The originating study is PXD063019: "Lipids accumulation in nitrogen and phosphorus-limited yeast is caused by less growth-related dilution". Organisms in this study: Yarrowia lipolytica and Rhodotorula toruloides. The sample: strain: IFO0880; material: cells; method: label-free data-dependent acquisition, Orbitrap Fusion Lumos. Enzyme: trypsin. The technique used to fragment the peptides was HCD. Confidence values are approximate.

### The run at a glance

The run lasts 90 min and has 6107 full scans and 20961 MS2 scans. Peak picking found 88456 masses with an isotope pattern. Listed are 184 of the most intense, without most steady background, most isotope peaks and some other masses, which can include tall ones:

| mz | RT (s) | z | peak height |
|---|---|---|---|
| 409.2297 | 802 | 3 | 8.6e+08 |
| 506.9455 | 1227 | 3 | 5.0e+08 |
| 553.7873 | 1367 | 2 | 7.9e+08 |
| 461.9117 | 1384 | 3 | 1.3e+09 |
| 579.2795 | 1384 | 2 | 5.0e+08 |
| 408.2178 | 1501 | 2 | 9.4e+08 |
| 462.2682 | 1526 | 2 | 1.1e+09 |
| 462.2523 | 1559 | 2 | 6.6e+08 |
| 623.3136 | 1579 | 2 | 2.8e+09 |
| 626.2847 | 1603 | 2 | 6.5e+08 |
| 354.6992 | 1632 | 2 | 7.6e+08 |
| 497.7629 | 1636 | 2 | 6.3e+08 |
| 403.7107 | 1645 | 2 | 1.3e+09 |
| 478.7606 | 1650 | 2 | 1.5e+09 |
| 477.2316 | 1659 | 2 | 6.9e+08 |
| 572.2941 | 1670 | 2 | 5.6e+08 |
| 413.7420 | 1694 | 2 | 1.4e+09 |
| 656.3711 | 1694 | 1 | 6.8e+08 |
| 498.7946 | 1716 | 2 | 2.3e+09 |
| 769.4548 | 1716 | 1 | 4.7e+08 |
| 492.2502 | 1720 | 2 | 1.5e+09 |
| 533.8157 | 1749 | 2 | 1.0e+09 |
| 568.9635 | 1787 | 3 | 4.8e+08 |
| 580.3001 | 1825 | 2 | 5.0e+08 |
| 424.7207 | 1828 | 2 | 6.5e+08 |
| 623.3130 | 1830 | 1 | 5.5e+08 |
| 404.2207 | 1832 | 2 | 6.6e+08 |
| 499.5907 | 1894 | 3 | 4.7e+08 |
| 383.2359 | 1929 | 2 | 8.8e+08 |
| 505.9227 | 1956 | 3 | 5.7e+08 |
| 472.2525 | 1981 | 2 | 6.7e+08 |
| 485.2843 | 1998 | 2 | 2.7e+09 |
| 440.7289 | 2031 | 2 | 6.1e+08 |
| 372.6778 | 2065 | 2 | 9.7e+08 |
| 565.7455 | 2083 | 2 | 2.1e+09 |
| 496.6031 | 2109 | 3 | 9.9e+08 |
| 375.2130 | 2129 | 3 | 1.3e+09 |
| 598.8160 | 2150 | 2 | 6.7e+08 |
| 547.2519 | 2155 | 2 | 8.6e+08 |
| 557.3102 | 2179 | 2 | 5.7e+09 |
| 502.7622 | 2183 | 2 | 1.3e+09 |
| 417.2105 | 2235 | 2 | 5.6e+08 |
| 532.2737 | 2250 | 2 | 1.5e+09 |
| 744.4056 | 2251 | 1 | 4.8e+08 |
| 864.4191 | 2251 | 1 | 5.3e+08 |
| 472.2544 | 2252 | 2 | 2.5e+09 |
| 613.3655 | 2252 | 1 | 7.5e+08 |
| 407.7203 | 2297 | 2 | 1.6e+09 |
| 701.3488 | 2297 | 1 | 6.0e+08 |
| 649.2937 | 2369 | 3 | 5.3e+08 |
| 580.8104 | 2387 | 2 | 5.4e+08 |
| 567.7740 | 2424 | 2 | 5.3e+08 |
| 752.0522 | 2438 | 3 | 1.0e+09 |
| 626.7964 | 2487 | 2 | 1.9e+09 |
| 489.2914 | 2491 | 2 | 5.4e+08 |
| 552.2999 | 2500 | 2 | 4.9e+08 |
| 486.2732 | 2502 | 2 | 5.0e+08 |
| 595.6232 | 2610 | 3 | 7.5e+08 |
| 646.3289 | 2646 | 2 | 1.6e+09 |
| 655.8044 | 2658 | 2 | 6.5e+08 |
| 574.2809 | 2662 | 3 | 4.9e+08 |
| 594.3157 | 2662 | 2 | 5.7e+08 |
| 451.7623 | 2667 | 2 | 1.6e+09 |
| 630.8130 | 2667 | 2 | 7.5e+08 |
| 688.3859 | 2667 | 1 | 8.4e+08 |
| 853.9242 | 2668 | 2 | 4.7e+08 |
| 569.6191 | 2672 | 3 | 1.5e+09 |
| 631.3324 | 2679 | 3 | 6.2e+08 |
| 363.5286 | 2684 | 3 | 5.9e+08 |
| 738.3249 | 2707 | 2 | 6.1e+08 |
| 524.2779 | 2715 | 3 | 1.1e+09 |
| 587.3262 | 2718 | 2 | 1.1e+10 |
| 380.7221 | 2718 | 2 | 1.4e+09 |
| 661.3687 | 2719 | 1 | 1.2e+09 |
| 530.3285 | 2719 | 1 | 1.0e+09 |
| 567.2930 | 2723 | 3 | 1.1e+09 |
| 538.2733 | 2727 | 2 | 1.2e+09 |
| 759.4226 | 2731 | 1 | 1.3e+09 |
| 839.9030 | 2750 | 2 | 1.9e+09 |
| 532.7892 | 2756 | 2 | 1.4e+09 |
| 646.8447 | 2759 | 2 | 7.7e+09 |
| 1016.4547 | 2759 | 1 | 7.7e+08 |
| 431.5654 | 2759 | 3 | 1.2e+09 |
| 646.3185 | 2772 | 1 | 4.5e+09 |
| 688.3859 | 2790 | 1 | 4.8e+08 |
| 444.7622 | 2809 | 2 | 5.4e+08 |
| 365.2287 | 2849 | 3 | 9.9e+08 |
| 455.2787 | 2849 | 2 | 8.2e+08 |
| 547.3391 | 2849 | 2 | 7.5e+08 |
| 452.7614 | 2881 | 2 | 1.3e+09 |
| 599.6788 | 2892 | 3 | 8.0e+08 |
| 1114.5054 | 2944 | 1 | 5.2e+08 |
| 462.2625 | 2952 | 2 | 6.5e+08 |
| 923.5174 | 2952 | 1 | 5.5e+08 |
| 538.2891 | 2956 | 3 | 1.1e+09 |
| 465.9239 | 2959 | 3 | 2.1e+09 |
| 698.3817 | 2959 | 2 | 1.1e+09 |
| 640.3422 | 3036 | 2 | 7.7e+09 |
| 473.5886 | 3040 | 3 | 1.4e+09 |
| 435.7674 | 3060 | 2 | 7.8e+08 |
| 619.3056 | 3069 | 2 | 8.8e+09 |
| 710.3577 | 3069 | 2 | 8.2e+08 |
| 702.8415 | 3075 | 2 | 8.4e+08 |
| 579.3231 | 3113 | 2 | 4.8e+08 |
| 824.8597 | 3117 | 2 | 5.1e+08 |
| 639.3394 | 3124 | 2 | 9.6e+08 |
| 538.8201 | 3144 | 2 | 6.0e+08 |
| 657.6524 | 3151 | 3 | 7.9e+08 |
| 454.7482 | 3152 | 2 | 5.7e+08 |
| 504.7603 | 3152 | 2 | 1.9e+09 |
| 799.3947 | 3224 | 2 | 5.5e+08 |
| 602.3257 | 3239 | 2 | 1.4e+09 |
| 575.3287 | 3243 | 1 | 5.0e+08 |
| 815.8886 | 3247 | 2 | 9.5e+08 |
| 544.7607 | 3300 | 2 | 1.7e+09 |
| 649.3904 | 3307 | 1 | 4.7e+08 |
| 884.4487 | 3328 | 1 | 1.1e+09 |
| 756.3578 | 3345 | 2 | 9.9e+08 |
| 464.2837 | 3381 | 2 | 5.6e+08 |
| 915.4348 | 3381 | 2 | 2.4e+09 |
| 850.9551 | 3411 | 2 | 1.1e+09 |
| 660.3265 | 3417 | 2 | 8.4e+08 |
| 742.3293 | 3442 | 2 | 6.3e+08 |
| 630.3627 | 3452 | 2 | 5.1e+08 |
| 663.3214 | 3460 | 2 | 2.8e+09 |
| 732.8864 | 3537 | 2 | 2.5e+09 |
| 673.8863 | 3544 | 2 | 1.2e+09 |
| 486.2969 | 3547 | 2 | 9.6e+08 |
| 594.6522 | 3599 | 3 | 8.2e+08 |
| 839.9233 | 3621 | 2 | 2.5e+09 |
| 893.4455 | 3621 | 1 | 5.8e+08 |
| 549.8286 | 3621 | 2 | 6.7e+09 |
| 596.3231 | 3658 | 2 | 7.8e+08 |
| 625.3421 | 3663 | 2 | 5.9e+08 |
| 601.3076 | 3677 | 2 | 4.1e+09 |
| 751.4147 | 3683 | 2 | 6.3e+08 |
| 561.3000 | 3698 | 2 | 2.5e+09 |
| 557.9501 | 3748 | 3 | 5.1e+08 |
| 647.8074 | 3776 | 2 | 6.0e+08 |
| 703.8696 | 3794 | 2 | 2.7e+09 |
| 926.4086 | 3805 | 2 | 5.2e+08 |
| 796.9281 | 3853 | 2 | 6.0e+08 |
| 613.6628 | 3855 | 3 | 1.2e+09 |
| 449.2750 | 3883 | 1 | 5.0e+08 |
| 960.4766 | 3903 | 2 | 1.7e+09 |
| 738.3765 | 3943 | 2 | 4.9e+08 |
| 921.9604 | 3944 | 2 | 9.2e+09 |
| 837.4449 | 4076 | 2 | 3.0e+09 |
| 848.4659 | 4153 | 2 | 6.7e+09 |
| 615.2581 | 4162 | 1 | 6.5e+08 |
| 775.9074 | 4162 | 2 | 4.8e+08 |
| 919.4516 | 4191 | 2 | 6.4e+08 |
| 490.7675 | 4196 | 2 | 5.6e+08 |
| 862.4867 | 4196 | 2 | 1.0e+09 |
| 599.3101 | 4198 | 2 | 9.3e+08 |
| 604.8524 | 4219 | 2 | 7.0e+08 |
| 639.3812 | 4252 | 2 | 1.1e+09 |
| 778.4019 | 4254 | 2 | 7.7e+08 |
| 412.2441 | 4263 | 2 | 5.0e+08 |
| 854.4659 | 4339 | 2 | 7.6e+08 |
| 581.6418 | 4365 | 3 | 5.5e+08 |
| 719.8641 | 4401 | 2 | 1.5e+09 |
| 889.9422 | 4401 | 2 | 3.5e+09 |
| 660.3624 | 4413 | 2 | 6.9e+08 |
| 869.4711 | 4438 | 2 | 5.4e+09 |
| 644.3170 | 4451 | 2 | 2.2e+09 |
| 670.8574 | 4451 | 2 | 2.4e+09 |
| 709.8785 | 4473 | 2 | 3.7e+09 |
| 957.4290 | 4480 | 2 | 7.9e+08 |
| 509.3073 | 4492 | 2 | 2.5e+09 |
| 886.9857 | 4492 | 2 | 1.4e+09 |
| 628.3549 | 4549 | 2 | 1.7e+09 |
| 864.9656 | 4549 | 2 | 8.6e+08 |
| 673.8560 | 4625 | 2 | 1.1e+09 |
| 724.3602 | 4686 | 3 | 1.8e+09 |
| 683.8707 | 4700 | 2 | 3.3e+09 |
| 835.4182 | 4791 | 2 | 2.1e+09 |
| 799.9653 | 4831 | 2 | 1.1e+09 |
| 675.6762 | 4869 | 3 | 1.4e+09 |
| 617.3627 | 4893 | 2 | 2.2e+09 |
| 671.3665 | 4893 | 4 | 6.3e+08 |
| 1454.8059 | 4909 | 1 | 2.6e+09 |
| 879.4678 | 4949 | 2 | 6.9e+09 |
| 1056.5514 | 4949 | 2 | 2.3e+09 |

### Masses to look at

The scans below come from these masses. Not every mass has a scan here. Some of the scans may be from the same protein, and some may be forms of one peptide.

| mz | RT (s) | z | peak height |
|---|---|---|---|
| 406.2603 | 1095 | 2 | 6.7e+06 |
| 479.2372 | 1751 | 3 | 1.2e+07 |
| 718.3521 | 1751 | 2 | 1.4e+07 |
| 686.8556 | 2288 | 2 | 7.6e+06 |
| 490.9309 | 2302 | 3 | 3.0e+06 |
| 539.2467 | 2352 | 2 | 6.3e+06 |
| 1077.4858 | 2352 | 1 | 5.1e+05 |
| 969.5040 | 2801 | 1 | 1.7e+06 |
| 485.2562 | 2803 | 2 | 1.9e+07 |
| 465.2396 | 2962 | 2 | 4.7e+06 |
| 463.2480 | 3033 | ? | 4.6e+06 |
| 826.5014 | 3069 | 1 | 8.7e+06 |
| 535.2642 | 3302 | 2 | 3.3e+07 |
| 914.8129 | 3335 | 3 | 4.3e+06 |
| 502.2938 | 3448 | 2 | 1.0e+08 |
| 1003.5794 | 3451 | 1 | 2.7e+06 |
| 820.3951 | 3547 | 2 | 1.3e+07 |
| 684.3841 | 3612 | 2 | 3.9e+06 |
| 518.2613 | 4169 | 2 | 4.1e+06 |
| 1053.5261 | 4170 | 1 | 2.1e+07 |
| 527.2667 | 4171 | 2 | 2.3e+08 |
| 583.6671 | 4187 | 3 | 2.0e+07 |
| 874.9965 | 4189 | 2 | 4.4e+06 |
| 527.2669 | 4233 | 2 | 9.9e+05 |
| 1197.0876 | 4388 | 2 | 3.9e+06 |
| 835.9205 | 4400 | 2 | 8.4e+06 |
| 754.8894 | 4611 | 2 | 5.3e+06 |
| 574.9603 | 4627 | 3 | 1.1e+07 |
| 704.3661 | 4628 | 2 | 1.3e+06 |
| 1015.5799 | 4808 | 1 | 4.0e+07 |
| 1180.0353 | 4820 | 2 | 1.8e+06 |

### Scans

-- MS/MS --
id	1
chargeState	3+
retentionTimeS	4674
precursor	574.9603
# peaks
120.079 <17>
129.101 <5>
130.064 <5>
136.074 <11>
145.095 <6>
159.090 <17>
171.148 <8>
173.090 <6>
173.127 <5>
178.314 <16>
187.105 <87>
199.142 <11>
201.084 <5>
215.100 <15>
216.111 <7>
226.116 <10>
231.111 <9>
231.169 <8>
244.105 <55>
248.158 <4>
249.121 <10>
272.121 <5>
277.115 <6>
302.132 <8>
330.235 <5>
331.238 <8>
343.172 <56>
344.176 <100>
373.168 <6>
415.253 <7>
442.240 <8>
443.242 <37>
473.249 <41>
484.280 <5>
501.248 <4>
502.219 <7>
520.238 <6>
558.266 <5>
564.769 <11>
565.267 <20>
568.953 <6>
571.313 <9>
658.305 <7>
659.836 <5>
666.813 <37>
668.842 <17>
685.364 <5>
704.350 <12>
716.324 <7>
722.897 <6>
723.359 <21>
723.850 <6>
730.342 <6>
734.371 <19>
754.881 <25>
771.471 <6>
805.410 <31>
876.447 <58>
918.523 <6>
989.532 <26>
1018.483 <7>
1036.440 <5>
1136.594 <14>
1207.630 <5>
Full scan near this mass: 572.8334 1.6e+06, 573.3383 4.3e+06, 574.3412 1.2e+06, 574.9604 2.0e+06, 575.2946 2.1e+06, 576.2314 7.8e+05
Peak annotations:
120.08,F immonium
129.10,y1-H2O
136.07,Y immonium
187.11,a2
215.10,b2
272.12,int AEA
302.13,int TAE
373.17,int TAEA
484.28,y4
568.95,p-H2O³⁺
571.31,y5
659.84,y12-H2O²⁺
668.84,y12²⁺
734.37,y6
754.88,y14²⁺
805.41,y7
876.45,y8
989.53,y9
1136.59,y10
1207.63,y11
Sequence: DVTAEAFIAAYSSHLK - 99%
From: RHTO0S04e11188g1_1 (RHTO0S_04e11188g, A0A061AQF6)

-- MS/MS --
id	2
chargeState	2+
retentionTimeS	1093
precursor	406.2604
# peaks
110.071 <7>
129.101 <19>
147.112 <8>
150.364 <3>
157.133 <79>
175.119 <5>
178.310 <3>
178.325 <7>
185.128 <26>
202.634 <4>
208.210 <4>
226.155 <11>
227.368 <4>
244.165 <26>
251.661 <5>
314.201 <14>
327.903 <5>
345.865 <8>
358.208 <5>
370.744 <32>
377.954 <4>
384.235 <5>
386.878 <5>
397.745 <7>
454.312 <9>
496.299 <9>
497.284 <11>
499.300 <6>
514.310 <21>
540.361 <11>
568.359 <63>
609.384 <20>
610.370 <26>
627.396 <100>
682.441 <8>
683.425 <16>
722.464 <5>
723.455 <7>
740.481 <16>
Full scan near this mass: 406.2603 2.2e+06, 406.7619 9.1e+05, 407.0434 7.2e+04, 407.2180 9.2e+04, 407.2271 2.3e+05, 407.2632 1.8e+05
Peak annotations:
129.10,y1-H2O
147.11,y1
157.13,a2
185.13,b2
226.16,y2-H2O
244.17,y2
314.20,y5²⁺
358.21,y3
370.74,y6²⁺
384.24,int IRN
397.75,p-NH3²⁺
454.31,b4
496.30,y4-H2O
497.28,y4-NH3
514.31,y4
540.36,a5
568.36,b5
610.37,y5-NH3
627.40,y5
723.46,y6-NH3
740.48,y6
Sequence: ALIRNPK - 99%
From: BY PROTMAP: gi|472584894|gb|EMS22469.1| ATP-binding cassette, subfamily B (MDR/TAP), member 1 [Rhodosporidium toruloides NP11] gi|647400971|emb|CDR46869.1| RHTO0S13e02740g1_1 [Rhodosporidium torulo... (FGENESH: predicted gene_18.8, A0A0K3CVY7)

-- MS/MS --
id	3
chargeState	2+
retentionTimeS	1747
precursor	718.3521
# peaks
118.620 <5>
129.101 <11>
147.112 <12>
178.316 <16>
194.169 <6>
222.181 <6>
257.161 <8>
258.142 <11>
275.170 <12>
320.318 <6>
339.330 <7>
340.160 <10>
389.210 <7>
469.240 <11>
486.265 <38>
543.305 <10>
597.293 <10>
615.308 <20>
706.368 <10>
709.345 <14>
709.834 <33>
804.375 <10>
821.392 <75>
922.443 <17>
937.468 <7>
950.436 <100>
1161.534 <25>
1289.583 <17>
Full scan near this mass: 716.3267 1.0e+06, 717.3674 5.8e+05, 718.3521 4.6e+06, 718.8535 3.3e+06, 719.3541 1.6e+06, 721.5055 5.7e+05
Peak annotations:
129.10,y1-H2O
147.11,y1
257.16,y2-H2O
258.14,y2-NH3
275.17,y2
340.16,int PNQ
389.21,y3
469.24,y4-NH3
486.27,y4
543.31,b5
597.29,y5-H2O
615.31,y5
706.37,b6
709.35,p-H2O²⁺
709.83,p-NH3²⁺
804.38,b7-NH3
821.39,b7
922.44,a8
950.44,b8
1161.53,b10
1289.58,b11
Sequence: RLAAMYDEPNQK - 99%
From: BY PROTMAP: gi|472584894|gb|EMS22469.1| ATP-binding cassette, subfamily B (MDR/TAP), member 1 [Rhodosporidium toruloides NP11] gi|647400971|emb|CDR46869.1| RHTO0S13e02740g1_1 [Rhodosporidium torulo... (FGENESH: predicted gene_18.8, A0A0K3CVY7)

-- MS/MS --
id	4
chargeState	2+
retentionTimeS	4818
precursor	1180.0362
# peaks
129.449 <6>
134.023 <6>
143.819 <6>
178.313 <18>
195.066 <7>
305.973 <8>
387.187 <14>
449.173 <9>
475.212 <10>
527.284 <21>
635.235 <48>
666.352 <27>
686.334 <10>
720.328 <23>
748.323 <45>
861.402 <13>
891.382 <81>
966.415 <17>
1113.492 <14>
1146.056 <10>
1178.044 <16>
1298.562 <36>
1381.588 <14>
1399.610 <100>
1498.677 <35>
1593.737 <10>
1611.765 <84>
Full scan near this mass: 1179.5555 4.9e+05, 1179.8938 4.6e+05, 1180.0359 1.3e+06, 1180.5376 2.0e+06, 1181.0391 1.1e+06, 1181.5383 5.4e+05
Peak annotations:
387.19,b4
449.17,int SPC[Trioxidation]I
635.24,b6
720.33,a7
748.32,b7
861.40,b8
891.38,y7-H2O
966.42,y8
1113.49,y9
1298.56,y11
1381.59,y12-H2O
1399.61,y12
1498.68,y13
1593.74,y14-H2O
1611.77,y14
Sequence: IADSPC[Trioxidation]ILVTGQFGWSANM[Oxidation]ER - 30% / IADSPC[Trioxidation]ILVTGQFGW[Oxidation]SANMER - 5% / something unlisted - 65%
These differ only in where the modification sits.
From: Hsp90 protein-domain containing protein (AAT19DRAFT_11492, A0A2S9ZWY4), if the peptide is right

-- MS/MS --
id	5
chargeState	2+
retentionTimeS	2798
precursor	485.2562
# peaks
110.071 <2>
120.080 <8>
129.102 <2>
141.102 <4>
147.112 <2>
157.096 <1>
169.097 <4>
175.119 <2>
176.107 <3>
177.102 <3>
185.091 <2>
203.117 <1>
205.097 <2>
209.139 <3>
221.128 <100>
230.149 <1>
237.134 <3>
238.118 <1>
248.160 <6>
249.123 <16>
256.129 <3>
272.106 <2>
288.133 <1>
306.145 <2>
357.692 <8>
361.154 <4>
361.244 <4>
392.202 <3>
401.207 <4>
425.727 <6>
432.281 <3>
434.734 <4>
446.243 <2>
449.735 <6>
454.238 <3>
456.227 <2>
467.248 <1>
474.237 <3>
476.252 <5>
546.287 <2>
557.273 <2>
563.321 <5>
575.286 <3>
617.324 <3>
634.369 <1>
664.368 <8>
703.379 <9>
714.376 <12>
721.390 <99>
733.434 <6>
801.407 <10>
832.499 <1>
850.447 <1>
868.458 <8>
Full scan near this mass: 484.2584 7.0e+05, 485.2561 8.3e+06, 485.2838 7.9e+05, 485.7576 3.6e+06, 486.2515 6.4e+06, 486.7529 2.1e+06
Peak annotations:
120.08,F immonium
129.10,y1-H2O
147.11,y1
177.10,int FG-CO
205.10,int FG
221.13,a2
230.15,y2-H2O
248.16,y2
249.12,b2
288.13,b3-H2O
306.15,b3
361.15,int GTMA
361.24,y3
425.73,y8-H2O²⁺
432.28,y4
434.73,y8²⁺
476.25,p-H2O²⁺
563.32,y5
664.37,y6
703.38,y7-H2O
721.39,y7
850.45,y8-H2O
868.46,y8
Sequence: TFGTMALTK - 99%
From: 4-aminobutyrate aminotransferase / (S)-3-amino-2-methylpropionate transaminase (Rt10032_c13g5053, A0A511KMD6)

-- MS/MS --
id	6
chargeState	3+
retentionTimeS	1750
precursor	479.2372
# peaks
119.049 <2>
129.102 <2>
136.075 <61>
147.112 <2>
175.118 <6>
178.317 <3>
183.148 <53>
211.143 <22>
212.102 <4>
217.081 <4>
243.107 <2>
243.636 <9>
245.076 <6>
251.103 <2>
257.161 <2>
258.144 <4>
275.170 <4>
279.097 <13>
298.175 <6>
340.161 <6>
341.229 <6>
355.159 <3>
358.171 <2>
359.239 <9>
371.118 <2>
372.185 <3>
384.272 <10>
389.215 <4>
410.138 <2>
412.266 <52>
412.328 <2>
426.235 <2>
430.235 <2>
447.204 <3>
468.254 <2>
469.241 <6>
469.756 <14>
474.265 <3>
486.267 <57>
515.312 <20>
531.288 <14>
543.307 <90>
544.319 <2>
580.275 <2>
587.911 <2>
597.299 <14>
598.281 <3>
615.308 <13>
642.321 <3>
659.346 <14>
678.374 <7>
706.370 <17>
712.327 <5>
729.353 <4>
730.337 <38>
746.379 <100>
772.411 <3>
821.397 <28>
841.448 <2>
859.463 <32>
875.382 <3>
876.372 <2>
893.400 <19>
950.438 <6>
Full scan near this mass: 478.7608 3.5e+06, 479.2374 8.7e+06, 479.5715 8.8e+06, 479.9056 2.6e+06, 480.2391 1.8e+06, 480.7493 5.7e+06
Same neutral mass as scan 3, in a different charge state and at about the same time. The peaks in common include that scan's b6, b7, b8, y1, y2, y3, y4 and y5.
Peak annotations:
129.10,y1-H2O
136.08,Y immonium
147.11,y1
212.10,int PN
217.08,int DE-CO
243.11,int NQ
243.64,y4²⁺
245.08,int DE
251.10,int YD-CO
257.16,y2-H2O
258.14,y2-NH3
275.17,y2
279.10,int YD
340.16,int PNQ
341.23,b3
372.19,y3-NH3
384.27,a4
389.22,y3
410.14,int MYD
412.27,b4
447.20,y7²⁺
468.25,y4-H2O
469.24,y4-NH3
486.27,y4
515.31,a5
543.31,b5
597.30,y5-H2O
598.28,y5-NH3
615.31,y5
678.37,a6
706.37,b6
712.33,y6-H2O
730.34,y6
821.40,b7
875.38,y7-H2O
876.37,y7-NH3
893.40,y7
950.44,b8
Sequence: RLAAMYDEPNQK - 99%
From: BY PROTMAP: gi|472584894|gb|EMS22469.1| ATP-binding cassette, subfamily B (MDR/TAP), member 1 [Rhodosporidium toruloides NP11] gi|647400971|emb|CDR46869.1| RHTO0S13e02740g1_1 [Rhodosporidium torulo... (FGENESH: predicted gene_18.8, A0A0K3CVY7)

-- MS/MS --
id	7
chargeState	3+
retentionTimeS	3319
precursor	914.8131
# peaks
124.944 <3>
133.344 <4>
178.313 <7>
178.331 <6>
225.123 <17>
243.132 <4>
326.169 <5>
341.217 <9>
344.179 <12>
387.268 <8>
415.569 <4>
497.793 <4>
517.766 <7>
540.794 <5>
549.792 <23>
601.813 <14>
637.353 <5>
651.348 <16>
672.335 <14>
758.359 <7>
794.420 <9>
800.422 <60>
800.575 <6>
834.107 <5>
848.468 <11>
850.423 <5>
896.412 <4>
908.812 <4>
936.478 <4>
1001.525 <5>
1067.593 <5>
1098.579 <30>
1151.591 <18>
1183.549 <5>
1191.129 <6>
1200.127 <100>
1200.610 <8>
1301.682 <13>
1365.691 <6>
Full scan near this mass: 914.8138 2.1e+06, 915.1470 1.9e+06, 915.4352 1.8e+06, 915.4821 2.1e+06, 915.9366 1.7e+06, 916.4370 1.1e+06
Peak annotations:
225.12,b2-H2O
243.13,b2
326.17,b3-H2O
341.22,y3
344.18,b3
540.79,y11-H2O²⁺
549.79,y11²⁺
800.42,y8-NH3
834.11,y26³⁺
908.81,p-H2O³⁺
1001.53,y10
1098.58,y11
1151.59,y24²⁺
1191.13,y25-H2O²⁺
1200.13,y25²⁺
Sequence: [Acetyl]-SLTPPAASLTATHSPAVPPSSSSSKPPK - 60% / something unlisted - 40%
From: 2'-phosphotransferase (FGENESH: predicted gene_2.203, A0A0K3C8H9), if the peptide is right

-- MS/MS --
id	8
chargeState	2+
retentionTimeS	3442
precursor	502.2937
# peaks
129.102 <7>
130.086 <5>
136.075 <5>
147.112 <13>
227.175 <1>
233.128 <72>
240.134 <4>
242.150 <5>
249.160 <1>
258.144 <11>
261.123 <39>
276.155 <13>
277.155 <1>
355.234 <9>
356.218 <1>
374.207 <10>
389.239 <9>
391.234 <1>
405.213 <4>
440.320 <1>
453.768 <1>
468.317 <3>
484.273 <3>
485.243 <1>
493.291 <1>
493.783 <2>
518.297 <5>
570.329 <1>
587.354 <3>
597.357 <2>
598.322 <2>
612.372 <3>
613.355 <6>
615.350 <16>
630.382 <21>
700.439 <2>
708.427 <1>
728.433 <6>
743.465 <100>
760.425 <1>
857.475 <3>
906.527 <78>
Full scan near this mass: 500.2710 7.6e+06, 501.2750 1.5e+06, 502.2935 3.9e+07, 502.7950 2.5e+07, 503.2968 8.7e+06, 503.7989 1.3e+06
Peak annotations:
129.10,y1-H2O
130.09,y1-NH3
136.08,Y immonium
147.11,y1
227.18,int LI
233.13,a2
242.15,int LQ
249.16,int YL-CO
258.14,y2-H2O
261.12,b2
276.16,y2
277.16,int YL
355.23,int LQL
356.22,int LIE
374.21,b3
389.24,y3
405.21,int YLQ
453.77,y7²⁺
468.32,int LQLI
484.27,int QLIE
485.24,b4-NH3
493.29,p-H2O²⁺
493.78,p-NH3²⁺
518.30,int YLQL
587.35,a5
598.32,b5-NH3
612.37,y5-H2O
613.36,y5-NH3
615.35,b5
630.38,y5
700.44,a6
728.43,b6
743.47,y6
857.48,b7
906.53,y7
Sequence: PYLQLIEK - 99%
From: 4-aminobutyrate aminotransferase / (S)-3-amino-2-methylpropionate transaminase (Rt10032_c13g5053, A0A511KMD6)

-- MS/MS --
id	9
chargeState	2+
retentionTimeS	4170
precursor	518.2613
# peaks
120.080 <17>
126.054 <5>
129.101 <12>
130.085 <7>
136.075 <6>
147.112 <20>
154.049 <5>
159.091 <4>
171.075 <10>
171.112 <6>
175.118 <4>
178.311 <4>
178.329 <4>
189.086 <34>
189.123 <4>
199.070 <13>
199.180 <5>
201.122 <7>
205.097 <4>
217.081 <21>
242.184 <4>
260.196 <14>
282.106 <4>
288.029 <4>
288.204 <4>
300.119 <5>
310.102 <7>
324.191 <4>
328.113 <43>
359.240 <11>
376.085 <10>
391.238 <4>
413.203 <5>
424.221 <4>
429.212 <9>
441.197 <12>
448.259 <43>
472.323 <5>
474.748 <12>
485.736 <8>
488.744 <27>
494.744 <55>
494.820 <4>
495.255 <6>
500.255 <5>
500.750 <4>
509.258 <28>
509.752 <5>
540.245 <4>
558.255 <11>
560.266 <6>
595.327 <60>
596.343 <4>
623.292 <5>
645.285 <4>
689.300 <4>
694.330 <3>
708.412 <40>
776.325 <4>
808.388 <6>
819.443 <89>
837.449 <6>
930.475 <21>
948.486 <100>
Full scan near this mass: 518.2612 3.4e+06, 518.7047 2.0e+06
Peak annotations:
120.08,F immonium
129.10,y1-H2O
130.09,y1-NH3
147.11,y1
189.09,a2
199.07,b2-H2O
205.10,int FG
217.08,b2
242.18,y2-H2O
260.20,y2
300.12,a3
310.10,b3-H2O
328.11,b3
391.24,y3
413.20,a4
429.21,int E[Dehydrated]LFG
441.20,b4
448.26,y4
474.75,y8²⁺
509.26,p-H2O²⁺
509.75,p-NH3²⁺
595.33,y5
645.29,b6
708.41,y6
776.33,b7
819.44,y7
930.48,y8-H2O
948.49,y8
Sequence: SEE[Dehydrated]LFGMLK - 85% / SE[Dehydrated]ELFGMLK - 5%
These differ only in where the modification sits.
From: 4-aminobutyrate aminotransferase / (S)-3-amino-2-methylpropionate transaminase (Rt10032_c13g5053, A0A511KMD6)

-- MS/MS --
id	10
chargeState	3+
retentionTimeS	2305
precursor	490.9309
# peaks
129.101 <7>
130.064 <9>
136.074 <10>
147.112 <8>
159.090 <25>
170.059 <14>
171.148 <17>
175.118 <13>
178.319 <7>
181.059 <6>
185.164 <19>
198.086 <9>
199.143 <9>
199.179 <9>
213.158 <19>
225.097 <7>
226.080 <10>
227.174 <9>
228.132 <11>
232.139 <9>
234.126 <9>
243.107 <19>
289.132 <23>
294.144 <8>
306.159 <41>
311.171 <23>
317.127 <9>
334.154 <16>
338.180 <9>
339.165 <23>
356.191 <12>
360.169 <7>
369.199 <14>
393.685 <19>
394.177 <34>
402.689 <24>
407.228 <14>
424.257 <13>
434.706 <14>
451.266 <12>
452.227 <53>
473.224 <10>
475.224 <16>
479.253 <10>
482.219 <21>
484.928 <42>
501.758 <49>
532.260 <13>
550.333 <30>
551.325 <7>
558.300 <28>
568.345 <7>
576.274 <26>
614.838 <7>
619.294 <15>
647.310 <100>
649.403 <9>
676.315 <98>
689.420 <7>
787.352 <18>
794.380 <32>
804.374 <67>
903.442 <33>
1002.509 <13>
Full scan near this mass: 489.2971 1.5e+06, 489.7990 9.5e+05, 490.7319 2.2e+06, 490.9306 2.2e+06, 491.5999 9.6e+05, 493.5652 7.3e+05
Peak annotations:
136.07,Y immonium
171.15,int VV-CO
175.12,y1
185.16,int IV-CO
199.14,int VV
199.18,int II-CO
213.16,int IV
225.10,b2-H2O
226.08,b2-NH3
227.17,int II
228.13,int NI
232.14,y2
243.11,b2
338.18,b3-H2O
339.17,b3-NH3
356.19,b3
369.20,y3
393.69,y7-H2O²⁺
394.18,y7-NH3²⁺
402.69,y7²⁺
451.27,b4-H2O
452.23,y8²⁺
484.93,p-H2O³⁺
501.76,y9²⁺
532.26,y4
550.33,b5-H2O
558.30,y10²⁺
568.35,b5
614.84,y11²⁺
619.29,y5
649.40,b6-H2O
676.32,y6
787.35,y7-NH3
804.37,y7
903.44,y8
1002.51,y9
Sequence: QNIIVVQGSYHGR - 99%
From: 4-aminobutyrate aminotransferase / (S)-3-amino-2-methylpropionate transaminase (Rt10032_c13g5053, A0A511KMD6)
Further peaks fit a co-eluting peptide: WFATGAGDR [z=2] - b2 334.15, y5 475.22, y6 576.27, y7 647.31, y8 794.38

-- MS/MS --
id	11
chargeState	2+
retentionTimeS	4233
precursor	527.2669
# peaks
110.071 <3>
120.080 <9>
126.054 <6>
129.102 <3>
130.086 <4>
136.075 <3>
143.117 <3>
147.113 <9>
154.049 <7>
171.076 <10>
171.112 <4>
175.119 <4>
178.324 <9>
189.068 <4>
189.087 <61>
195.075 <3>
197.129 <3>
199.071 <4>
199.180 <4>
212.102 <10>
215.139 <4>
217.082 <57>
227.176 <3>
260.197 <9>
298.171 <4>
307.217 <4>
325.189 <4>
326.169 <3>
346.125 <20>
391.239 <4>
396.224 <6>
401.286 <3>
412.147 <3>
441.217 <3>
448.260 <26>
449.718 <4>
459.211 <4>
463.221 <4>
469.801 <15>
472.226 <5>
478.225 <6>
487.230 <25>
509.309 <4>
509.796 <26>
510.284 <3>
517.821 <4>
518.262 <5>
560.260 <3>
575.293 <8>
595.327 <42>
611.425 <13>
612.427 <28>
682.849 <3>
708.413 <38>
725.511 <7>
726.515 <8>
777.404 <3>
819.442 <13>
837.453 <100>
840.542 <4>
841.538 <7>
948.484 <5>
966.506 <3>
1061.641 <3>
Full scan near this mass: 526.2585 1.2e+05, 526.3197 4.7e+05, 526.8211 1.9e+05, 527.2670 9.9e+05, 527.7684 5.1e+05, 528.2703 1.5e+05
Against scan 9, the neutral mass is about 18.01 Da heavier. Recurring here: that scan's b2, y1, y2, y3, y4, y5 and y6. Shifted by that mass: that scan's b3 to 346.13, b4 to 459.21, y7 to 837.45, y8 to 966.51.
Peak annotations:
120.08,F immonium
129.10,y1-H2O
130.09,y1-NH3
147.11,y1
189.07,int GM
189.09,a2
199.07,b2-H2O
217.08,b2
260.20,y2
298.17,y5²⁺
346.13,b3
391.24,y3
448.26,y4
459.21,b4
518.26,p-H2O²⁺
595.33,y5
708.41,y6
819.44,y7-H2O
837.45,y7
948.48,y8-H2O
966.51,y8
Sequence: SEELFGMLK - 99%
From: 4-aminobutyrate aminotransferase / (S)-3-amino-2-methylpropionate transaminase (Rt10032_c13g5053, A0A511KMD6)

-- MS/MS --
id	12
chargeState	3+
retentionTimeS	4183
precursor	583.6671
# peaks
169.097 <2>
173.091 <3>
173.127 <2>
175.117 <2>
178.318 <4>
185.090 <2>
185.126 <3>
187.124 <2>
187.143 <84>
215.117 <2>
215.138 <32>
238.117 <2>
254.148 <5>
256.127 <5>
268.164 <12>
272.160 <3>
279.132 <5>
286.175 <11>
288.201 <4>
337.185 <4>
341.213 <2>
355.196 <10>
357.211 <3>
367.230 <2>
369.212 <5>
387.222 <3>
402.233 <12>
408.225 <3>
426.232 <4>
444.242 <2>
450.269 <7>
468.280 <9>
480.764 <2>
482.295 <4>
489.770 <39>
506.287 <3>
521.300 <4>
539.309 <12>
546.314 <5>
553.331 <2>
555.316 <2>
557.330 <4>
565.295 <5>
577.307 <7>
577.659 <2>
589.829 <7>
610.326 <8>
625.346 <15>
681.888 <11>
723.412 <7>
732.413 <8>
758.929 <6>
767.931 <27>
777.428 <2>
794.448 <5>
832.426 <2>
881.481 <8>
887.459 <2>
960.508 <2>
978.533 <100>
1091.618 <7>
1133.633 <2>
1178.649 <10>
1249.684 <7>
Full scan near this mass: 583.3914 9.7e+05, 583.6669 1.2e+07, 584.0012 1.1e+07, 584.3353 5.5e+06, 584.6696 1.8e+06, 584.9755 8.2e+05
Peak annotations:
173.09,int AT
185.09,int PS
185.13,int IA
187.14,a2
215.14,b2
238.12,int PSA-H2O
254.15,int LAS-H2O
256.13,int PSA
268.16,b3-H2O
272.16,int LAS
286.18,b3
357.21,int ATLA
369.21,b4-H2O
387.22,b4
402.23,y4
480.76,y10-H2O²⁺
482.30,b5-H2O
489.77,y10²⁺
546.31,y11²⁺
553.33,b6-H2O
577.31,int PSALAH
577.66,p-H2O³⁺
589.83,y12²⁺
610.33,y6
625.35,y13²⁺
681.89,y14²⁺
723.41,y7
732.41,y15²⁺
758.93,y16-H2O²⁺
767.93,y16²⁺
777.43,y8-NH3
794.45,y8
881.48,y9
978.53,y10
1091.62,y11
1178.65,y12
1249.68,y13
Sequence: TIATLASLPSALAHPSAK - 99%
From: Proteophosphoglycan ppg4 (FGENESH: predicted gene_7.2, A0A0K3CKM2)

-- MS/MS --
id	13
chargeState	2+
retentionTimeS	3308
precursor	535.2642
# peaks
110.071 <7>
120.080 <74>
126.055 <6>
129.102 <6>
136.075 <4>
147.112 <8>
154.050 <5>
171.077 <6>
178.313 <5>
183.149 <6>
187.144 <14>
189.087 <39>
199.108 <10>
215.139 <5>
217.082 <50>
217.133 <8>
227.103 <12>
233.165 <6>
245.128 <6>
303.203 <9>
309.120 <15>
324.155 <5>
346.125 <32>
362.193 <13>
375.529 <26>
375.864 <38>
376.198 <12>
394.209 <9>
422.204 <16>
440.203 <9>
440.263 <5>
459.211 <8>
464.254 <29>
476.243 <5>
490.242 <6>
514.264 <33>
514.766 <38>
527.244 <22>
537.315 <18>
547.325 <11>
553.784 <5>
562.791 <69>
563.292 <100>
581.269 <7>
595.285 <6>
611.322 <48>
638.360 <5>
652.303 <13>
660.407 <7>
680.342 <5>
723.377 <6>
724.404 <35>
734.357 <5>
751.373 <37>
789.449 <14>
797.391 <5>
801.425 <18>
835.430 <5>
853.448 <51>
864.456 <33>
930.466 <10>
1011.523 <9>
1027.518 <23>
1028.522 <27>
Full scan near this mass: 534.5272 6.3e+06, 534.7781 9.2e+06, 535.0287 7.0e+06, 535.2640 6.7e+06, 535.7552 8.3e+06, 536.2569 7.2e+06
Against scan 11, this peptide measures about 15.99 Da heavier. Shared peaks include that scan's b2, b3, b4 and y1. Moved by the same mass: scan 11's y4 to 464.25, y5 to 611.32, y6 to 724.40, y7 to 853.45.
Peak annotations:
120.08,F immonium
129.10,y1-H2O
147.11,y1
189.09,a2
217.08,b2
346.13,b3
459.21,b4
464.25,y4
547.33,y5-CH4SO
611.32,y5
660.41,y6-CH4SO
724.40,y6
789.45,y7-CH4SO
853.45,y7
Sequence: SEELFGM[Oxidation]LK - 99%
From: 4-aminobutyrate aminotransferase / (S)-3-amino-2-methylpropionate transaminase (Rt10032_c13g5053, A0A511KMD6)
Further peaks fit a co-eluting peptide: TLEHNGVLFPPEYTPHGVK [z=4] - b2 215.14, y3 303.20, y4 440.26, y5 537.32, b5 595.29, y6 638.36, b6 652.30, b7 751.37, y7 801.43, b8 864.46, y8 930.47, b9 1011.52, y9 1027.52

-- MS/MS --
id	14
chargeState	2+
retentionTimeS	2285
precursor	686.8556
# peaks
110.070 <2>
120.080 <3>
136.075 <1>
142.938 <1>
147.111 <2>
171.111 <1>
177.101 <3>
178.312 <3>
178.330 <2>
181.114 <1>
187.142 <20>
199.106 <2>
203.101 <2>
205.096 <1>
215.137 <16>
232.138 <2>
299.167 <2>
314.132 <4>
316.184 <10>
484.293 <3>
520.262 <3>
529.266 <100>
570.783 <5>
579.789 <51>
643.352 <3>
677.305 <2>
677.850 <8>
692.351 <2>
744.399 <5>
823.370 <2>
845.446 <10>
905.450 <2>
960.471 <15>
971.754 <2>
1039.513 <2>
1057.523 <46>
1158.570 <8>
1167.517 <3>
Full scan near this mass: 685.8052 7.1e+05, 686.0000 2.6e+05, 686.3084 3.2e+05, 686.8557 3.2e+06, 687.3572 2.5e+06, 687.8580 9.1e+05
Peak annotations:
171.11,int LG
187.14,a2
199.11,int TP
203.10,int TT
215.14,b2
232.14,y2
314.13,int TPD
316.18,b3
520.26,y10-H2O²⁺
529.27,y10²⁺
570.78,y11-H2O²⁺
579.79,y11²⁺
643.35,y6
677.85,p-H2O²⁺
744.40,y7
845.45,y8
960.47,y9
1039.51,y10-H2O
1057.52,y10
1158.57,y11
Sequence: TITPDTTNPSLGR - 99%
From: Hsp90 protein-domain containing protein (AAT19DRAFT_11492, A0A2S9ZWY4)

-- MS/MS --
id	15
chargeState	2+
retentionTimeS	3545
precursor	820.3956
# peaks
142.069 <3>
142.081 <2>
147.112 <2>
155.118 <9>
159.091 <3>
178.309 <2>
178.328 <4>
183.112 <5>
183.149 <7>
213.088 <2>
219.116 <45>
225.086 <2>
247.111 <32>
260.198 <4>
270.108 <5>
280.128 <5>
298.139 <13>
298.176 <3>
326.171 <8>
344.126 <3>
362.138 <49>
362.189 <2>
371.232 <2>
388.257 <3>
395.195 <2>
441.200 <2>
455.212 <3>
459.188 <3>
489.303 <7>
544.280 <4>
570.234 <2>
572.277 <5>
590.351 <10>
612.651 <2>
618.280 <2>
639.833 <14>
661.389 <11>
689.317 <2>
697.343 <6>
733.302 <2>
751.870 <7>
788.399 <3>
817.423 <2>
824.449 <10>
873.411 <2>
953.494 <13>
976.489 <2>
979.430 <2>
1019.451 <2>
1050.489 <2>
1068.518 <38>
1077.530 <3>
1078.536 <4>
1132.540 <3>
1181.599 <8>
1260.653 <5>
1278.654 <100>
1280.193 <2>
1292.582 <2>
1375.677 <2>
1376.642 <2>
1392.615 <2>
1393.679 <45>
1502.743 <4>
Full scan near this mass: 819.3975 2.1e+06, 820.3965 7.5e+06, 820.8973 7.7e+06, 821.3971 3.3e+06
Peak annotations:
147.11,y1
183.11,b2-CH4SO
213.09,int DP
219.12,a2
247.11,b2
260.20,y2
298.14,b3-CH4SO
326.17,int DPI
344.13,b3-H2O
362.14,b3
371.23,y3-NH3
388.26,y3
395.20,b4-CH4SO
441.20,int DPID
455.21,int PIDE
459.19,b4
489.30,y4
544.28,a5
572.28,b5
590.35,y5
618.28,int PIDEY
639.83,y11²⁺
661.39,y6
689.32,int PIDEYA
697.34,y12²⁺
788.40,p-CH4SO²⁺
824.45,y7
953.49,y8
1068.52,y9
1181.60,y10
1260.65,y11-H2O
1278.65,y11
1375.68,y12-H2O
1376.64,y12-NH3
1393.68,y12
Sequence: M[Oxidation]VDPIDEYATTQLK - 99%
From: Hsp90 protein-domain containing protein (AAT19DRAFT_11492, A0A2S9ZWY4)

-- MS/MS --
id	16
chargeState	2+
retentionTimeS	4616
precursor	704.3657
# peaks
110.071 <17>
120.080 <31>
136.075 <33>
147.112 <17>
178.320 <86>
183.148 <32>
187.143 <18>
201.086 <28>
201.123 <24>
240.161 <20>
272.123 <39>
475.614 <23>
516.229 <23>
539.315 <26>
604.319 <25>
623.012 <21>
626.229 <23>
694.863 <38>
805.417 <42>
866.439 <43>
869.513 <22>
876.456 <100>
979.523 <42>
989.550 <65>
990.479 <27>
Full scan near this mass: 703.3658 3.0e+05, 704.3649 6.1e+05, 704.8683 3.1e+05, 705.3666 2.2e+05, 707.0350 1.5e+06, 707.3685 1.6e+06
Peak annotations:
110.07,H immonium
120.08,F immonium
136.08,Y immonium
147.11,y1
201.09,b2
272.12,b3
604.32,y11²⁺
805.42,y7
876.46,y8
Sequence: AEAFIAAYSSHLK - 99%
From: RHTO0S04e11188g1_1 (RHTO0S_04e11188g, A0A061AQF6)

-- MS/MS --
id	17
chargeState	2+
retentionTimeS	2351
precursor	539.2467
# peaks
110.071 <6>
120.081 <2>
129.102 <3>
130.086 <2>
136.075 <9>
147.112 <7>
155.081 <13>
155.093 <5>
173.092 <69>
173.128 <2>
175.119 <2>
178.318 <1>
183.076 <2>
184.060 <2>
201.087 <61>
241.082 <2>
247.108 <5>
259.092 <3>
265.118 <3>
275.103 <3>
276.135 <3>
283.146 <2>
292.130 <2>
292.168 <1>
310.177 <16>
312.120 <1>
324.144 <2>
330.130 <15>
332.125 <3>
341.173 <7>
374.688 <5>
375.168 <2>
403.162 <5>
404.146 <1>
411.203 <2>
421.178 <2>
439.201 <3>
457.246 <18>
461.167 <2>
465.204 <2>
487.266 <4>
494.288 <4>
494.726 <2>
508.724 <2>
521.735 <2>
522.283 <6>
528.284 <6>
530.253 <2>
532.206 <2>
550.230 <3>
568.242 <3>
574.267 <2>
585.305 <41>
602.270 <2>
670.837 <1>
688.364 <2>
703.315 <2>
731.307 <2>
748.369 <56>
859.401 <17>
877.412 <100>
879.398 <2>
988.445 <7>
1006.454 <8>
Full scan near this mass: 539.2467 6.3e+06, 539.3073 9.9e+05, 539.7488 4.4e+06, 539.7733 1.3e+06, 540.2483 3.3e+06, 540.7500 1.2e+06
Peak annotations:
120.08,F immonium
129.10,y1-H2O
130.09,y1-NH3
136.08,Y immonium
147.11,y1
173.09,a2
183.08,b2-H2O
201.09,b2
241.08,int EE-H2O
259.09,int EE
276.14,int GAF
292.13,int YGA
292.17,y2-H2O
310.18,y2
312.12,b3-H2O
330.13,b3
374.69,y6²⁺
439.20,int YGAF
457.25,y3
494.73,y8-H2O²⁺
528.28,y4
532.21,b5-H2O
585.31,y5
748.37,y6
859.40,y7-H2O
877.41,y7
988.45,y8-H2O
1006.45,y8
Sequence: AEEYGAFYK - 99%
From: Hsp90 protein-domain containing protein (AAT19DRAFT_11492, A0A2S9ZWY4)

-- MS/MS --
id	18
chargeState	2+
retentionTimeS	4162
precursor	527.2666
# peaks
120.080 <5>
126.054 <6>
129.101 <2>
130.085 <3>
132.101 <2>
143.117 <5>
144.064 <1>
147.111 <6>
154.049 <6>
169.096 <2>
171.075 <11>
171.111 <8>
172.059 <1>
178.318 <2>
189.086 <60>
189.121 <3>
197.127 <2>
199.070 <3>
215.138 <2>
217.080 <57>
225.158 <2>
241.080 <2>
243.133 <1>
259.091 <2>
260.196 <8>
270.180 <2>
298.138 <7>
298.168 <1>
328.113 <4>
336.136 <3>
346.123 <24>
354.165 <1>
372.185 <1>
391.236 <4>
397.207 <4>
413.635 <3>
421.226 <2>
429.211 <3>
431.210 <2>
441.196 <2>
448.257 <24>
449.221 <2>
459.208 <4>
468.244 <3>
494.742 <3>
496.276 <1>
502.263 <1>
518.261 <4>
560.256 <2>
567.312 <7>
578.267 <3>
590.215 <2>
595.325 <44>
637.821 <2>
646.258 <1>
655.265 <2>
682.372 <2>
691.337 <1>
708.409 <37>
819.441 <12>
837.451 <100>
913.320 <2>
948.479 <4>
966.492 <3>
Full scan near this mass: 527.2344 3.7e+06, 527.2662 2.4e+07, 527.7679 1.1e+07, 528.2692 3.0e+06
The same precursor as scan 11. Recurring here: that scan's y2, y3, y4, y5, y5²⁺, y6, y7 and y8.
Peak annotations:
120.08,F immonium
129.10,y1-H2O
130.09,y1-NH3
147.11,y1
189.09,a2
199.07,b2-H2O
215.14,int EL-CO
217.08,b2
241.08,int EE-H2O
243.13,int EL
259.09,int EE
260.20,y2
298.17,y5²⁺
328.11,b3-H2O
336.14,int FGM
346.12,b3
391.24,y3
431.21,a4
441.20,b4-H2O
448.26,y4
449.22,int LFGM
459.21,b4
518.26,p-H2O²⁺
595.33,y5
708.41,y6
819.44,y7-H2O
837.45,y7
948.48,y8-H2O
966.49,y8
Sequence: SEELFGMLK - 99%
From: 4-aminobutyrate aminotransferase / (S)-3-amino-2-methylpropionate transaminase (Rt10032_c13g5053, A0A511KMD6)

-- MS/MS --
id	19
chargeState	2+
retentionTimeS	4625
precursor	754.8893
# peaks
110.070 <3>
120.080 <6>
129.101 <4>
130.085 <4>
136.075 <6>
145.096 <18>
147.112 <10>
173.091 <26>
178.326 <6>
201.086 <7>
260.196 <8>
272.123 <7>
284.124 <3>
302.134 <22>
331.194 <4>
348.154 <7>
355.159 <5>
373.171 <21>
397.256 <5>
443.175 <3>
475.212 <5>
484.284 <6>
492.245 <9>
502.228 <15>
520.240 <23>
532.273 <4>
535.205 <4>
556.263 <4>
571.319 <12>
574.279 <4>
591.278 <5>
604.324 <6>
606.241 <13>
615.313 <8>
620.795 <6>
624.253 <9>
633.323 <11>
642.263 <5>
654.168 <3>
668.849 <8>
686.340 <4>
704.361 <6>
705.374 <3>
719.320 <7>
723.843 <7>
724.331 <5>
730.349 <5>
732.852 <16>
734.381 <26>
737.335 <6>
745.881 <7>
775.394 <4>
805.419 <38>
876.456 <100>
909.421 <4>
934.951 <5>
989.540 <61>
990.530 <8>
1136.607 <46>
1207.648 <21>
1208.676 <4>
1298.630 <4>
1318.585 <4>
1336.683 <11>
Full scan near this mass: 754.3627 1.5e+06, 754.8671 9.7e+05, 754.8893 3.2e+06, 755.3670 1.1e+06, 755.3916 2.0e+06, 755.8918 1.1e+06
Against scan 16, this peptide measures about 101.05 Da heavier. The peaks in common include scan 16's y1, y7, y8 and y11²⁺. Moved by the same mass: that scan's b2 to 302.13 (b3 here), b3 to 373.17 (b4 here).
Peak annotations:
110.07,H immonium
120.08,F immonium
129.10,y1-H2O
130.09,y1-NH3
136.08,Y immonium
145.10,a2
147.11,y1
173.09,b2
201.09,int AE
260.20,y2
272.12,int AEA
284.12,b3-H2O
302.13,b3
348.15,int EAF
355.16,b4-H2O
373.17,b4
397.26,y3
484.28,y4
492.25,a5
502.23,b5-H2O
520.24,b5
571.32,y5
604.32,y11²⁺
615.31,b6-H2O
633.32,b6
668.85,y12²⁺
704.36,b7
734.38,y6
745.88,p-H2O²⁺
775.39,b8
805.42,y7
876.46,y8
989.54,y9
1136.61,y10
1207.65,y11
1336.68,y12
Sequence: TAEAFIAAYSSHLK - 99%
From: RHTO0S04e11188g1_1 (RHTO0S_04e11188g, A0A061AQF6)

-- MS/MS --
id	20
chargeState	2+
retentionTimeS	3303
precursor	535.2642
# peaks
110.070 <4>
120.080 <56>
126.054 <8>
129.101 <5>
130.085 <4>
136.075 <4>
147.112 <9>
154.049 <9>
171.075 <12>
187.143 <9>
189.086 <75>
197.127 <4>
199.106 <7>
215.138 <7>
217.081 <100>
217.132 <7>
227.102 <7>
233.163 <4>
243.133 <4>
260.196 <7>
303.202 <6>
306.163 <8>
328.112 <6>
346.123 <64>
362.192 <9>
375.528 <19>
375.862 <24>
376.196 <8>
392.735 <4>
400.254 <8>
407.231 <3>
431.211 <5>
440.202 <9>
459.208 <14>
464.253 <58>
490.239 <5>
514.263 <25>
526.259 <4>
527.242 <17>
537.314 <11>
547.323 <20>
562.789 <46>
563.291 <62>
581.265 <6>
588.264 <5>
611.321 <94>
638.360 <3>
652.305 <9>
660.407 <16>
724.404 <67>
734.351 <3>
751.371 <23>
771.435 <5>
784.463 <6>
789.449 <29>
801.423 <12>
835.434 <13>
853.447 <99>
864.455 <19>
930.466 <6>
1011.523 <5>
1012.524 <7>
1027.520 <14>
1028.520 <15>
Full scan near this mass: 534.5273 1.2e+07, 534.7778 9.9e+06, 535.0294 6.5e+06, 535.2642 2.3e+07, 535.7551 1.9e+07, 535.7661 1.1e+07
Same precursor as scan 13 and at about the same time. Recurring here: that scan's b2, b3, b4, y1, y4, y5, y6 and y7.
Peak annotations:
120.08,F immonium
129.10,y1-H2O
130.09,y1-NH3
147.11,y1
189.09,a2
217.08,b2
243.13,int EL
260.20,y2
306.16,y5²⁺
328.11,b3-H2O
346.12,b3
400.25,y4-CH4SO
407.23,y3
431.21,a4
459.21,b4
464.25,y4
526.26,p-H2O²⁺
547.32,y5-CH4SO
588.26,b5-H2O
611.32,y5
660.41,y6-CH4SO
724.40,y6
789.45,y7-CH4SO
835.43,y7-H2O
853.45,y7
Sequence: SEELFGM[Oxidation]LK - 99%
From: 4-aminobutyrate aminotransferase / (S)-3-amino-2-methylpropionate transaminase (Rt10032_c13g5053, A0A511KMD6)
Further peaks fit a co-eluting peptide: TLEHNGVLFPPEYTPHGVK [z=4] - b2 215.14, y3 303.20, y5 537.31, y6 638.36, b6 652.31, b7 751.37, y7 801.42, b8 864.46, y8 930.47, b9 1011.52, y9 1027.52

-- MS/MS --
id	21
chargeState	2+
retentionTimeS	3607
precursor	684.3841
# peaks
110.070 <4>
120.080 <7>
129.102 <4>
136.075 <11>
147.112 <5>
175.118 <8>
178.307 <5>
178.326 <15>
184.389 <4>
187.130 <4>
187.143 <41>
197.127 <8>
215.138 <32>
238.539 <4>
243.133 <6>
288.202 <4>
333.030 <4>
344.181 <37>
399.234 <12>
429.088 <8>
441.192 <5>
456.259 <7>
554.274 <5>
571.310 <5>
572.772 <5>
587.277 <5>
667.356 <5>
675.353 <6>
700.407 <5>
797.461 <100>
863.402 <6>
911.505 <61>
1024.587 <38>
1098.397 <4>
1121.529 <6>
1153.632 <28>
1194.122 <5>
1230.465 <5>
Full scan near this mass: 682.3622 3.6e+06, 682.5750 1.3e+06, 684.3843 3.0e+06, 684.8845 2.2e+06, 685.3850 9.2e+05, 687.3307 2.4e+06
Peak annotations:
175.12,y1
187.14,a2
197.13,b2-H2O
215.14,b2
243.13,int LE
288.20,y2
344.18,b3
399.23,y7²⁺
456.26,y8²⁺
571.31,b5
700.41,y6
797.46,y7
911.51,y8
1024.59,y9
1153.63,y10
Sequence: TLEINPNNAIIR - 99%
From: Hsp90 protein-domain containing protein (AAT19DRAFT_11492, A0A2S9ZWY4)

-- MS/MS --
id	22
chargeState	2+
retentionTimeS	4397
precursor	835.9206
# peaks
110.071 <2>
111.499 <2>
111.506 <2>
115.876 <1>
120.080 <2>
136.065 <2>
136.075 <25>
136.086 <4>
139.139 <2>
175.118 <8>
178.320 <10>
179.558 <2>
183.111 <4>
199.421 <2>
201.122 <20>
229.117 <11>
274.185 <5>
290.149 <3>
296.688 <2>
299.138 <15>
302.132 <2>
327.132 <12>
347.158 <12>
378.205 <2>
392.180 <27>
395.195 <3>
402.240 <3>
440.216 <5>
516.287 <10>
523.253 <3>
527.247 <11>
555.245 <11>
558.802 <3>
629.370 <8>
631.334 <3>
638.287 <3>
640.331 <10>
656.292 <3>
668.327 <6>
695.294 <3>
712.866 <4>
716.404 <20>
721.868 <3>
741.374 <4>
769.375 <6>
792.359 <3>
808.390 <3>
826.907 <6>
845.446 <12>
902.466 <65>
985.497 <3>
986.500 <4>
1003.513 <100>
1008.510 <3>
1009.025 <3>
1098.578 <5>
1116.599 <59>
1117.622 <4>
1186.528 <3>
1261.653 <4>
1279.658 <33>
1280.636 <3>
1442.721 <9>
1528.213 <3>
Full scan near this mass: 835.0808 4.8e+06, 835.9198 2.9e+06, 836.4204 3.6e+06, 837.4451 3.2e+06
Peak annotations:
136.08,Y immonium
175.12,y1
201.12,a2
229.12,b2
274.19,y2
299.14,int YY-CO
327.13,int YY
392.18,b3
402.24,y3
440.22,int IYY
516.29,y4
527.25,a4
555.25,b4
558.80,y10²⁺
629.37,y5
631.33,y11-H2O²⁺
640.33,y11²⁺
668.33,b5
712.87,y12-H2O²⁺
716.40,y6
721.87,y12²⁺
741.37,a6
769.38,b6
808.39,b7-H2O
826.91,p-H2O²⁺
845.45,y7
902.47,y8
985.50,y9-H2O
1003.51,y9
1098.58,y10-H2O
1116.60,y10
1261.65,y11-H2O
1279.66,y11
1442.72,y12
Sequence: N[Deamidated]IYYLTGESLNQVR - 99%
From: Hsp90 protein-domain containing protein (AAT19DRAFT_11492, A0A2S9ZWY4)

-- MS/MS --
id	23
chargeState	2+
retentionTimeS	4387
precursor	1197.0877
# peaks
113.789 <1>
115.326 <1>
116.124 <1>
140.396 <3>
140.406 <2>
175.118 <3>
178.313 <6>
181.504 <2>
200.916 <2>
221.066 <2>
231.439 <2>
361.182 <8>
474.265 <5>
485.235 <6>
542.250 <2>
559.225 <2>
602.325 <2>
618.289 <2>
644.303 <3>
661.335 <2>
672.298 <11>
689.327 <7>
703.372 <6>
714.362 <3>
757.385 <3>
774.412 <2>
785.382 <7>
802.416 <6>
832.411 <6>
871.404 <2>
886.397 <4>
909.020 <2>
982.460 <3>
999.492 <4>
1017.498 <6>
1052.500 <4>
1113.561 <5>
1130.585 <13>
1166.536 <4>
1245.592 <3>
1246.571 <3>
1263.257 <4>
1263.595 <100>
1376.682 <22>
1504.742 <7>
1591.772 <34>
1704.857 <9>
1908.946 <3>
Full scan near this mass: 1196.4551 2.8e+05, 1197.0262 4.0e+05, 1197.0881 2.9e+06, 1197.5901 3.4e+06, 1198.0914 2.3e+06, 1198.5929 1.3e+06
Peak annotations:
175.12,y1
361.18,y3
474.27,y4
485.24,b5
542.25,b6
602.33,y5
672.30,b7-NH3
689.33,b7
703.37,y6
774.41,a8
785.38,b8-NH3
802.42,b8
832.41,y7
999.49,b10-H2O
1017.50,b10
1052.50,y9
1113.56,b11-NH3
1130.59,b11
1166.54,y10
1245.59,y11-H2O
1246.57,y11-NH3
1263.60,y11
1376.68,y12
1504.74,y13
1591.77,y14
1704.86,y15
1908.95,y17
Sequence: LANADGFISQLPNGYETQIGER - 99%
From: BY PROTMAP: gi|472584894|gb|EMS22469.1| ATP-binding cassette, subfamily B (MDR/TAP), member 1 [Rhodosporidium toruloides NP11] gi|647400971|emb|CDR46869.1| RHTO0S13e02740g1_1 [Rhodosporidium torulo... (FGENESH: predicted gene_18.8, A0A0K3CVY7)

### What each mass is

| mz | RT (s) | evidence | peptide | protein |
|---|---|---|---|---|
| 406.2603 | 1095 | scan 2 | ALIRNPK | BY PROTMAP: gi|472584894|gb|EMS22469.1| ATP-binding cassette, subfamily B (MDR/TAP), member 1 [Rhodosporidium toruloides NP11] gi|647400971|emb|CDR46869.1| RHTO0S13e02740g1_1 [Rhodosporidium torulo... (A0A0K3CVY7) |
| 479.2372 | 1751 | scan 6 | RLAAMYDEPNQK | BY PROTMAP: gi|472584894|gb|EMS22469.1| ATP-binding cassette, subfamily B (MDR/TAP), member 1 [Rhodosporidium toruloides NP11] gi|647400971|emb|CDR46869.1| RHTO0S13e02740g1_1 [Rhodosporidium torulo... (A0A0K3CVY7) |
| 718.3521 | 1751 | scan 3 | RLAAMYDEPNQK | BY PROTMAP: gi|472584894|gb|EMS22469.1| ATP-binding cassette, subfamily B (MDR/TAP), member 1 [Rhodosporidium toruloides NP11] gi|647400971|emb|CDR46869.1| RHTO0S13e02740g1_1 [Rhodosporidium torulo... (A0A0K3CVY7) |
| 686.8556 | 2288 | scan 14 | TITPDTTNPSLGR | Hsp90 protein-domain containing protein (A0A2S9ZWY4) |
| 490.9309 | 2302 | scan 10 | QNIIVVQGSYHGR | 4-aminobutyrate aminotransferase / (S)-3-amino-2-methylpropionate transaminase (A0A511KMD6) |
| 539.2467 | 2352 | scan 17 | AEEYGAFYK | Hsp90 protein-domain containing protein (A0A2S9ZWY4) |
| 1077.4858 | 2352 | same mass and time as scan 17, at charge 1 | AEEYGAFYK | Hsp90 protein-domain containing protein (A0A2S9ZWY4) |
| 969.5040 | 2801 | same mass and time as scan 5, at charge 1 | TFGTMALTK | 4-aminobutyrate aminotransferase / (S)-3-amino-2-methylpropionate transaminase (A0A511KMD6) |
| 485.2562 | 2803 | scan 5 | TFGTMALTK | 4-aminobutyrate aminotransferase / (S)-3-amino-2-methylpropionate transaminase (A0A511KMD6) |
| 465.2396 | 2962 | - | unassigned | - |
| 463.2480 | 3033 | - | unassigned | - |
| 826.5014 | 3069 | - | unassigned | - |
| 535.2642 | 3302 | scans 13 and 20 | SEELFGM[Oxidation]LK | 4-aminobutyrate aminotransferase / (S)-3-amino-2-methylpropionate transaminase (A0A511KMD6) |
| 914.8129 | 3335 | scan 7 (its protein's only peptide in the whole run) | [Acetyl]-SLTPPAASLTATHSPAVPPSSSSSKPPK (uncertain) | 2'-phosphotransferase (A0A0K3C8H9), if the peptide is right (rests on one peptide) |
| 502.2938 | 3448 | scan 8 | PYLQLIEK | 4-aminobutyrate aminotransferase / (S)-3-amino-2-methylpropionate transaminase (A0A511KMD6) |
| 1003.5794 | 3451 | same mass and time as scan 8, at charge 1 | PYLQLIEK | 4-aminobutyrate aminotransferase / (S)-3-amino-2-methylpropionate transaminase (A0A511KMD6) |
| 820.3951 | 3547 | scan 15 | M[Oxidation]VDPIDEYATTQLK | Hsp90 protein-domain containing protein (A0A2S9ZWY4) |
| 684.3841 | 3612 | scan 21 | TLEINPNNAIIR | Hsp90 protein-domain containing protein (A0A2S9ZWY4) |
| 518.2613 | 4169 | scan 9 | SEE[Dehydrated]LFGMLK (site uncertain) | 4-aminobutyrate aminotransferase / (S)-3-amino-2-methylpropionate transaminase (A0A511KMD6) |
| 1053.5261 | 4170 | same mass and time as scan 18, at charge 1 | SEELFGMLK | 4-aminobutyrate aminotransferase / (S)-3-amino-2-methylpropionate transaminase (A0A511KMD6) |
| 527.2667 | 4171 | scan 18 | SEELFGMLK | 4-aminobutyrate aminotransferase / (S)-3-amino-2-methylpropionate transaminase (A0A511KMD6) |
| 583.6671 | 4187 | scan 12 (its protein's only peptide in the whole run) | TIATLASLPSALAHPSAK | Proteophosphoglycan ppg4 (A0A0K3CKM2) (rests on one peptide) |
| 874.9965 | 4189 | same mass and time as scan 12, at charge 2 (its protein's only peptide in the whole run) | TIATLASLPSALAHPSAK | Proteophosphoglycan ppg4 (A0A0K3CKM2) (rests on one peptide) |
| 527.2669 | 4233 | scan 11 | SEELFGMLK | 4-aminobutyrate aminotransferase / (S)-3-amino-2-methylpropionate transaminase (A0A511KMD6) |
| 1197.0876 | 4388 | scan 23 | LANADGFISQLPNGYETQIGER | BY PROTMAP: gi|472584894|gb|EMS22469.1| ATP-binding cassette, subfamily B (MDR/TAP), member 1 [Rhodosporidium toruloides NP11] gi|647400971|emb|CDR46869.1| RHTO0S13e02740g1_1 [Rhodosporidium torulo... (A0A0K3CVY7) |
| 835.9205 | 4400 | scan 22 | N[Deamidated]IYYLTGESLNQVR | Hsp90 protein-domain containing protein (A0A2S9ZWY4) |
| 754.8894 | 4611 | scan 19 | TAEAFIAAYSSHLK | RHTO0S04e11188g1_1 (A0A061AQF6) |
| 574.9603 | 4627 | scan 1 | DVTAEAFIAAYSSHLK | RHTO0S04e11188g1_1 (A0A061AQF6) |
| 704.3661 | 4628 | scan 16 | AEAFIAAYSSHLK | RHTO0S04e11188g1_1 (A0A061AQF6) |
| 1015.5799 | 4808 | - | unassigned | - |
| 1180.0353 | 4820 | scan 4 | IADSPC[Trioxidation]ILVTGQFGWSANM[Oxidation]ER (only a guess) | Hsp90 protein-domain containing protein (A0A2S9ZWY4), if the peptide is right |

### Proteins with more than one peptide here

- Scans 1, 16 and 19: 3 peptides of RHTO0S04e11188g1_1 (RHTO0S_04e11188g, A0A061AQF6). These scans cover residues 6-21 of its 151 residues.
- Scans 2, 3, 6 and 23: 3 peptides of BY PROTMAP: gi|472584894|gb|EMS22469.1| ATP-binding cassette, subfamily B (MDR/TAP), member 1 [Rhodosporidium toruloides NP11] gi|647400971|emb|CDR46869.1| RHTO0S13e02740g1_1 [Rhodosporidium torulo... (FGENESH: predicted gene_18.8, A0A0K3CVY7). These scans cover residues 437-448, 680-701 and 1391-1397 of its 1482 residues.
- Scans 5, 8, 9, 10, 11, 13, 18 and 20: 4 peptides of 4-aminobutyrate aminotransferase / (S)-3-amino-2-methylpropionate transaminase (Rt10032_c13g5053, A0A511KMD6). These scans cover residues 82-89, 126-147 and 335-343 of its 442 residues.
- Scans 14, 15, 17, 21 and 22: 5 peptides of Hsp90 protein-domain containing protein (AAT19DRAFT_11492, A0A2S9ZWY4). These scans cover residues 256-268, 373-381, 557-570, 588-601 and 700-711 of its 797 residues. Scan 4 may belong here too.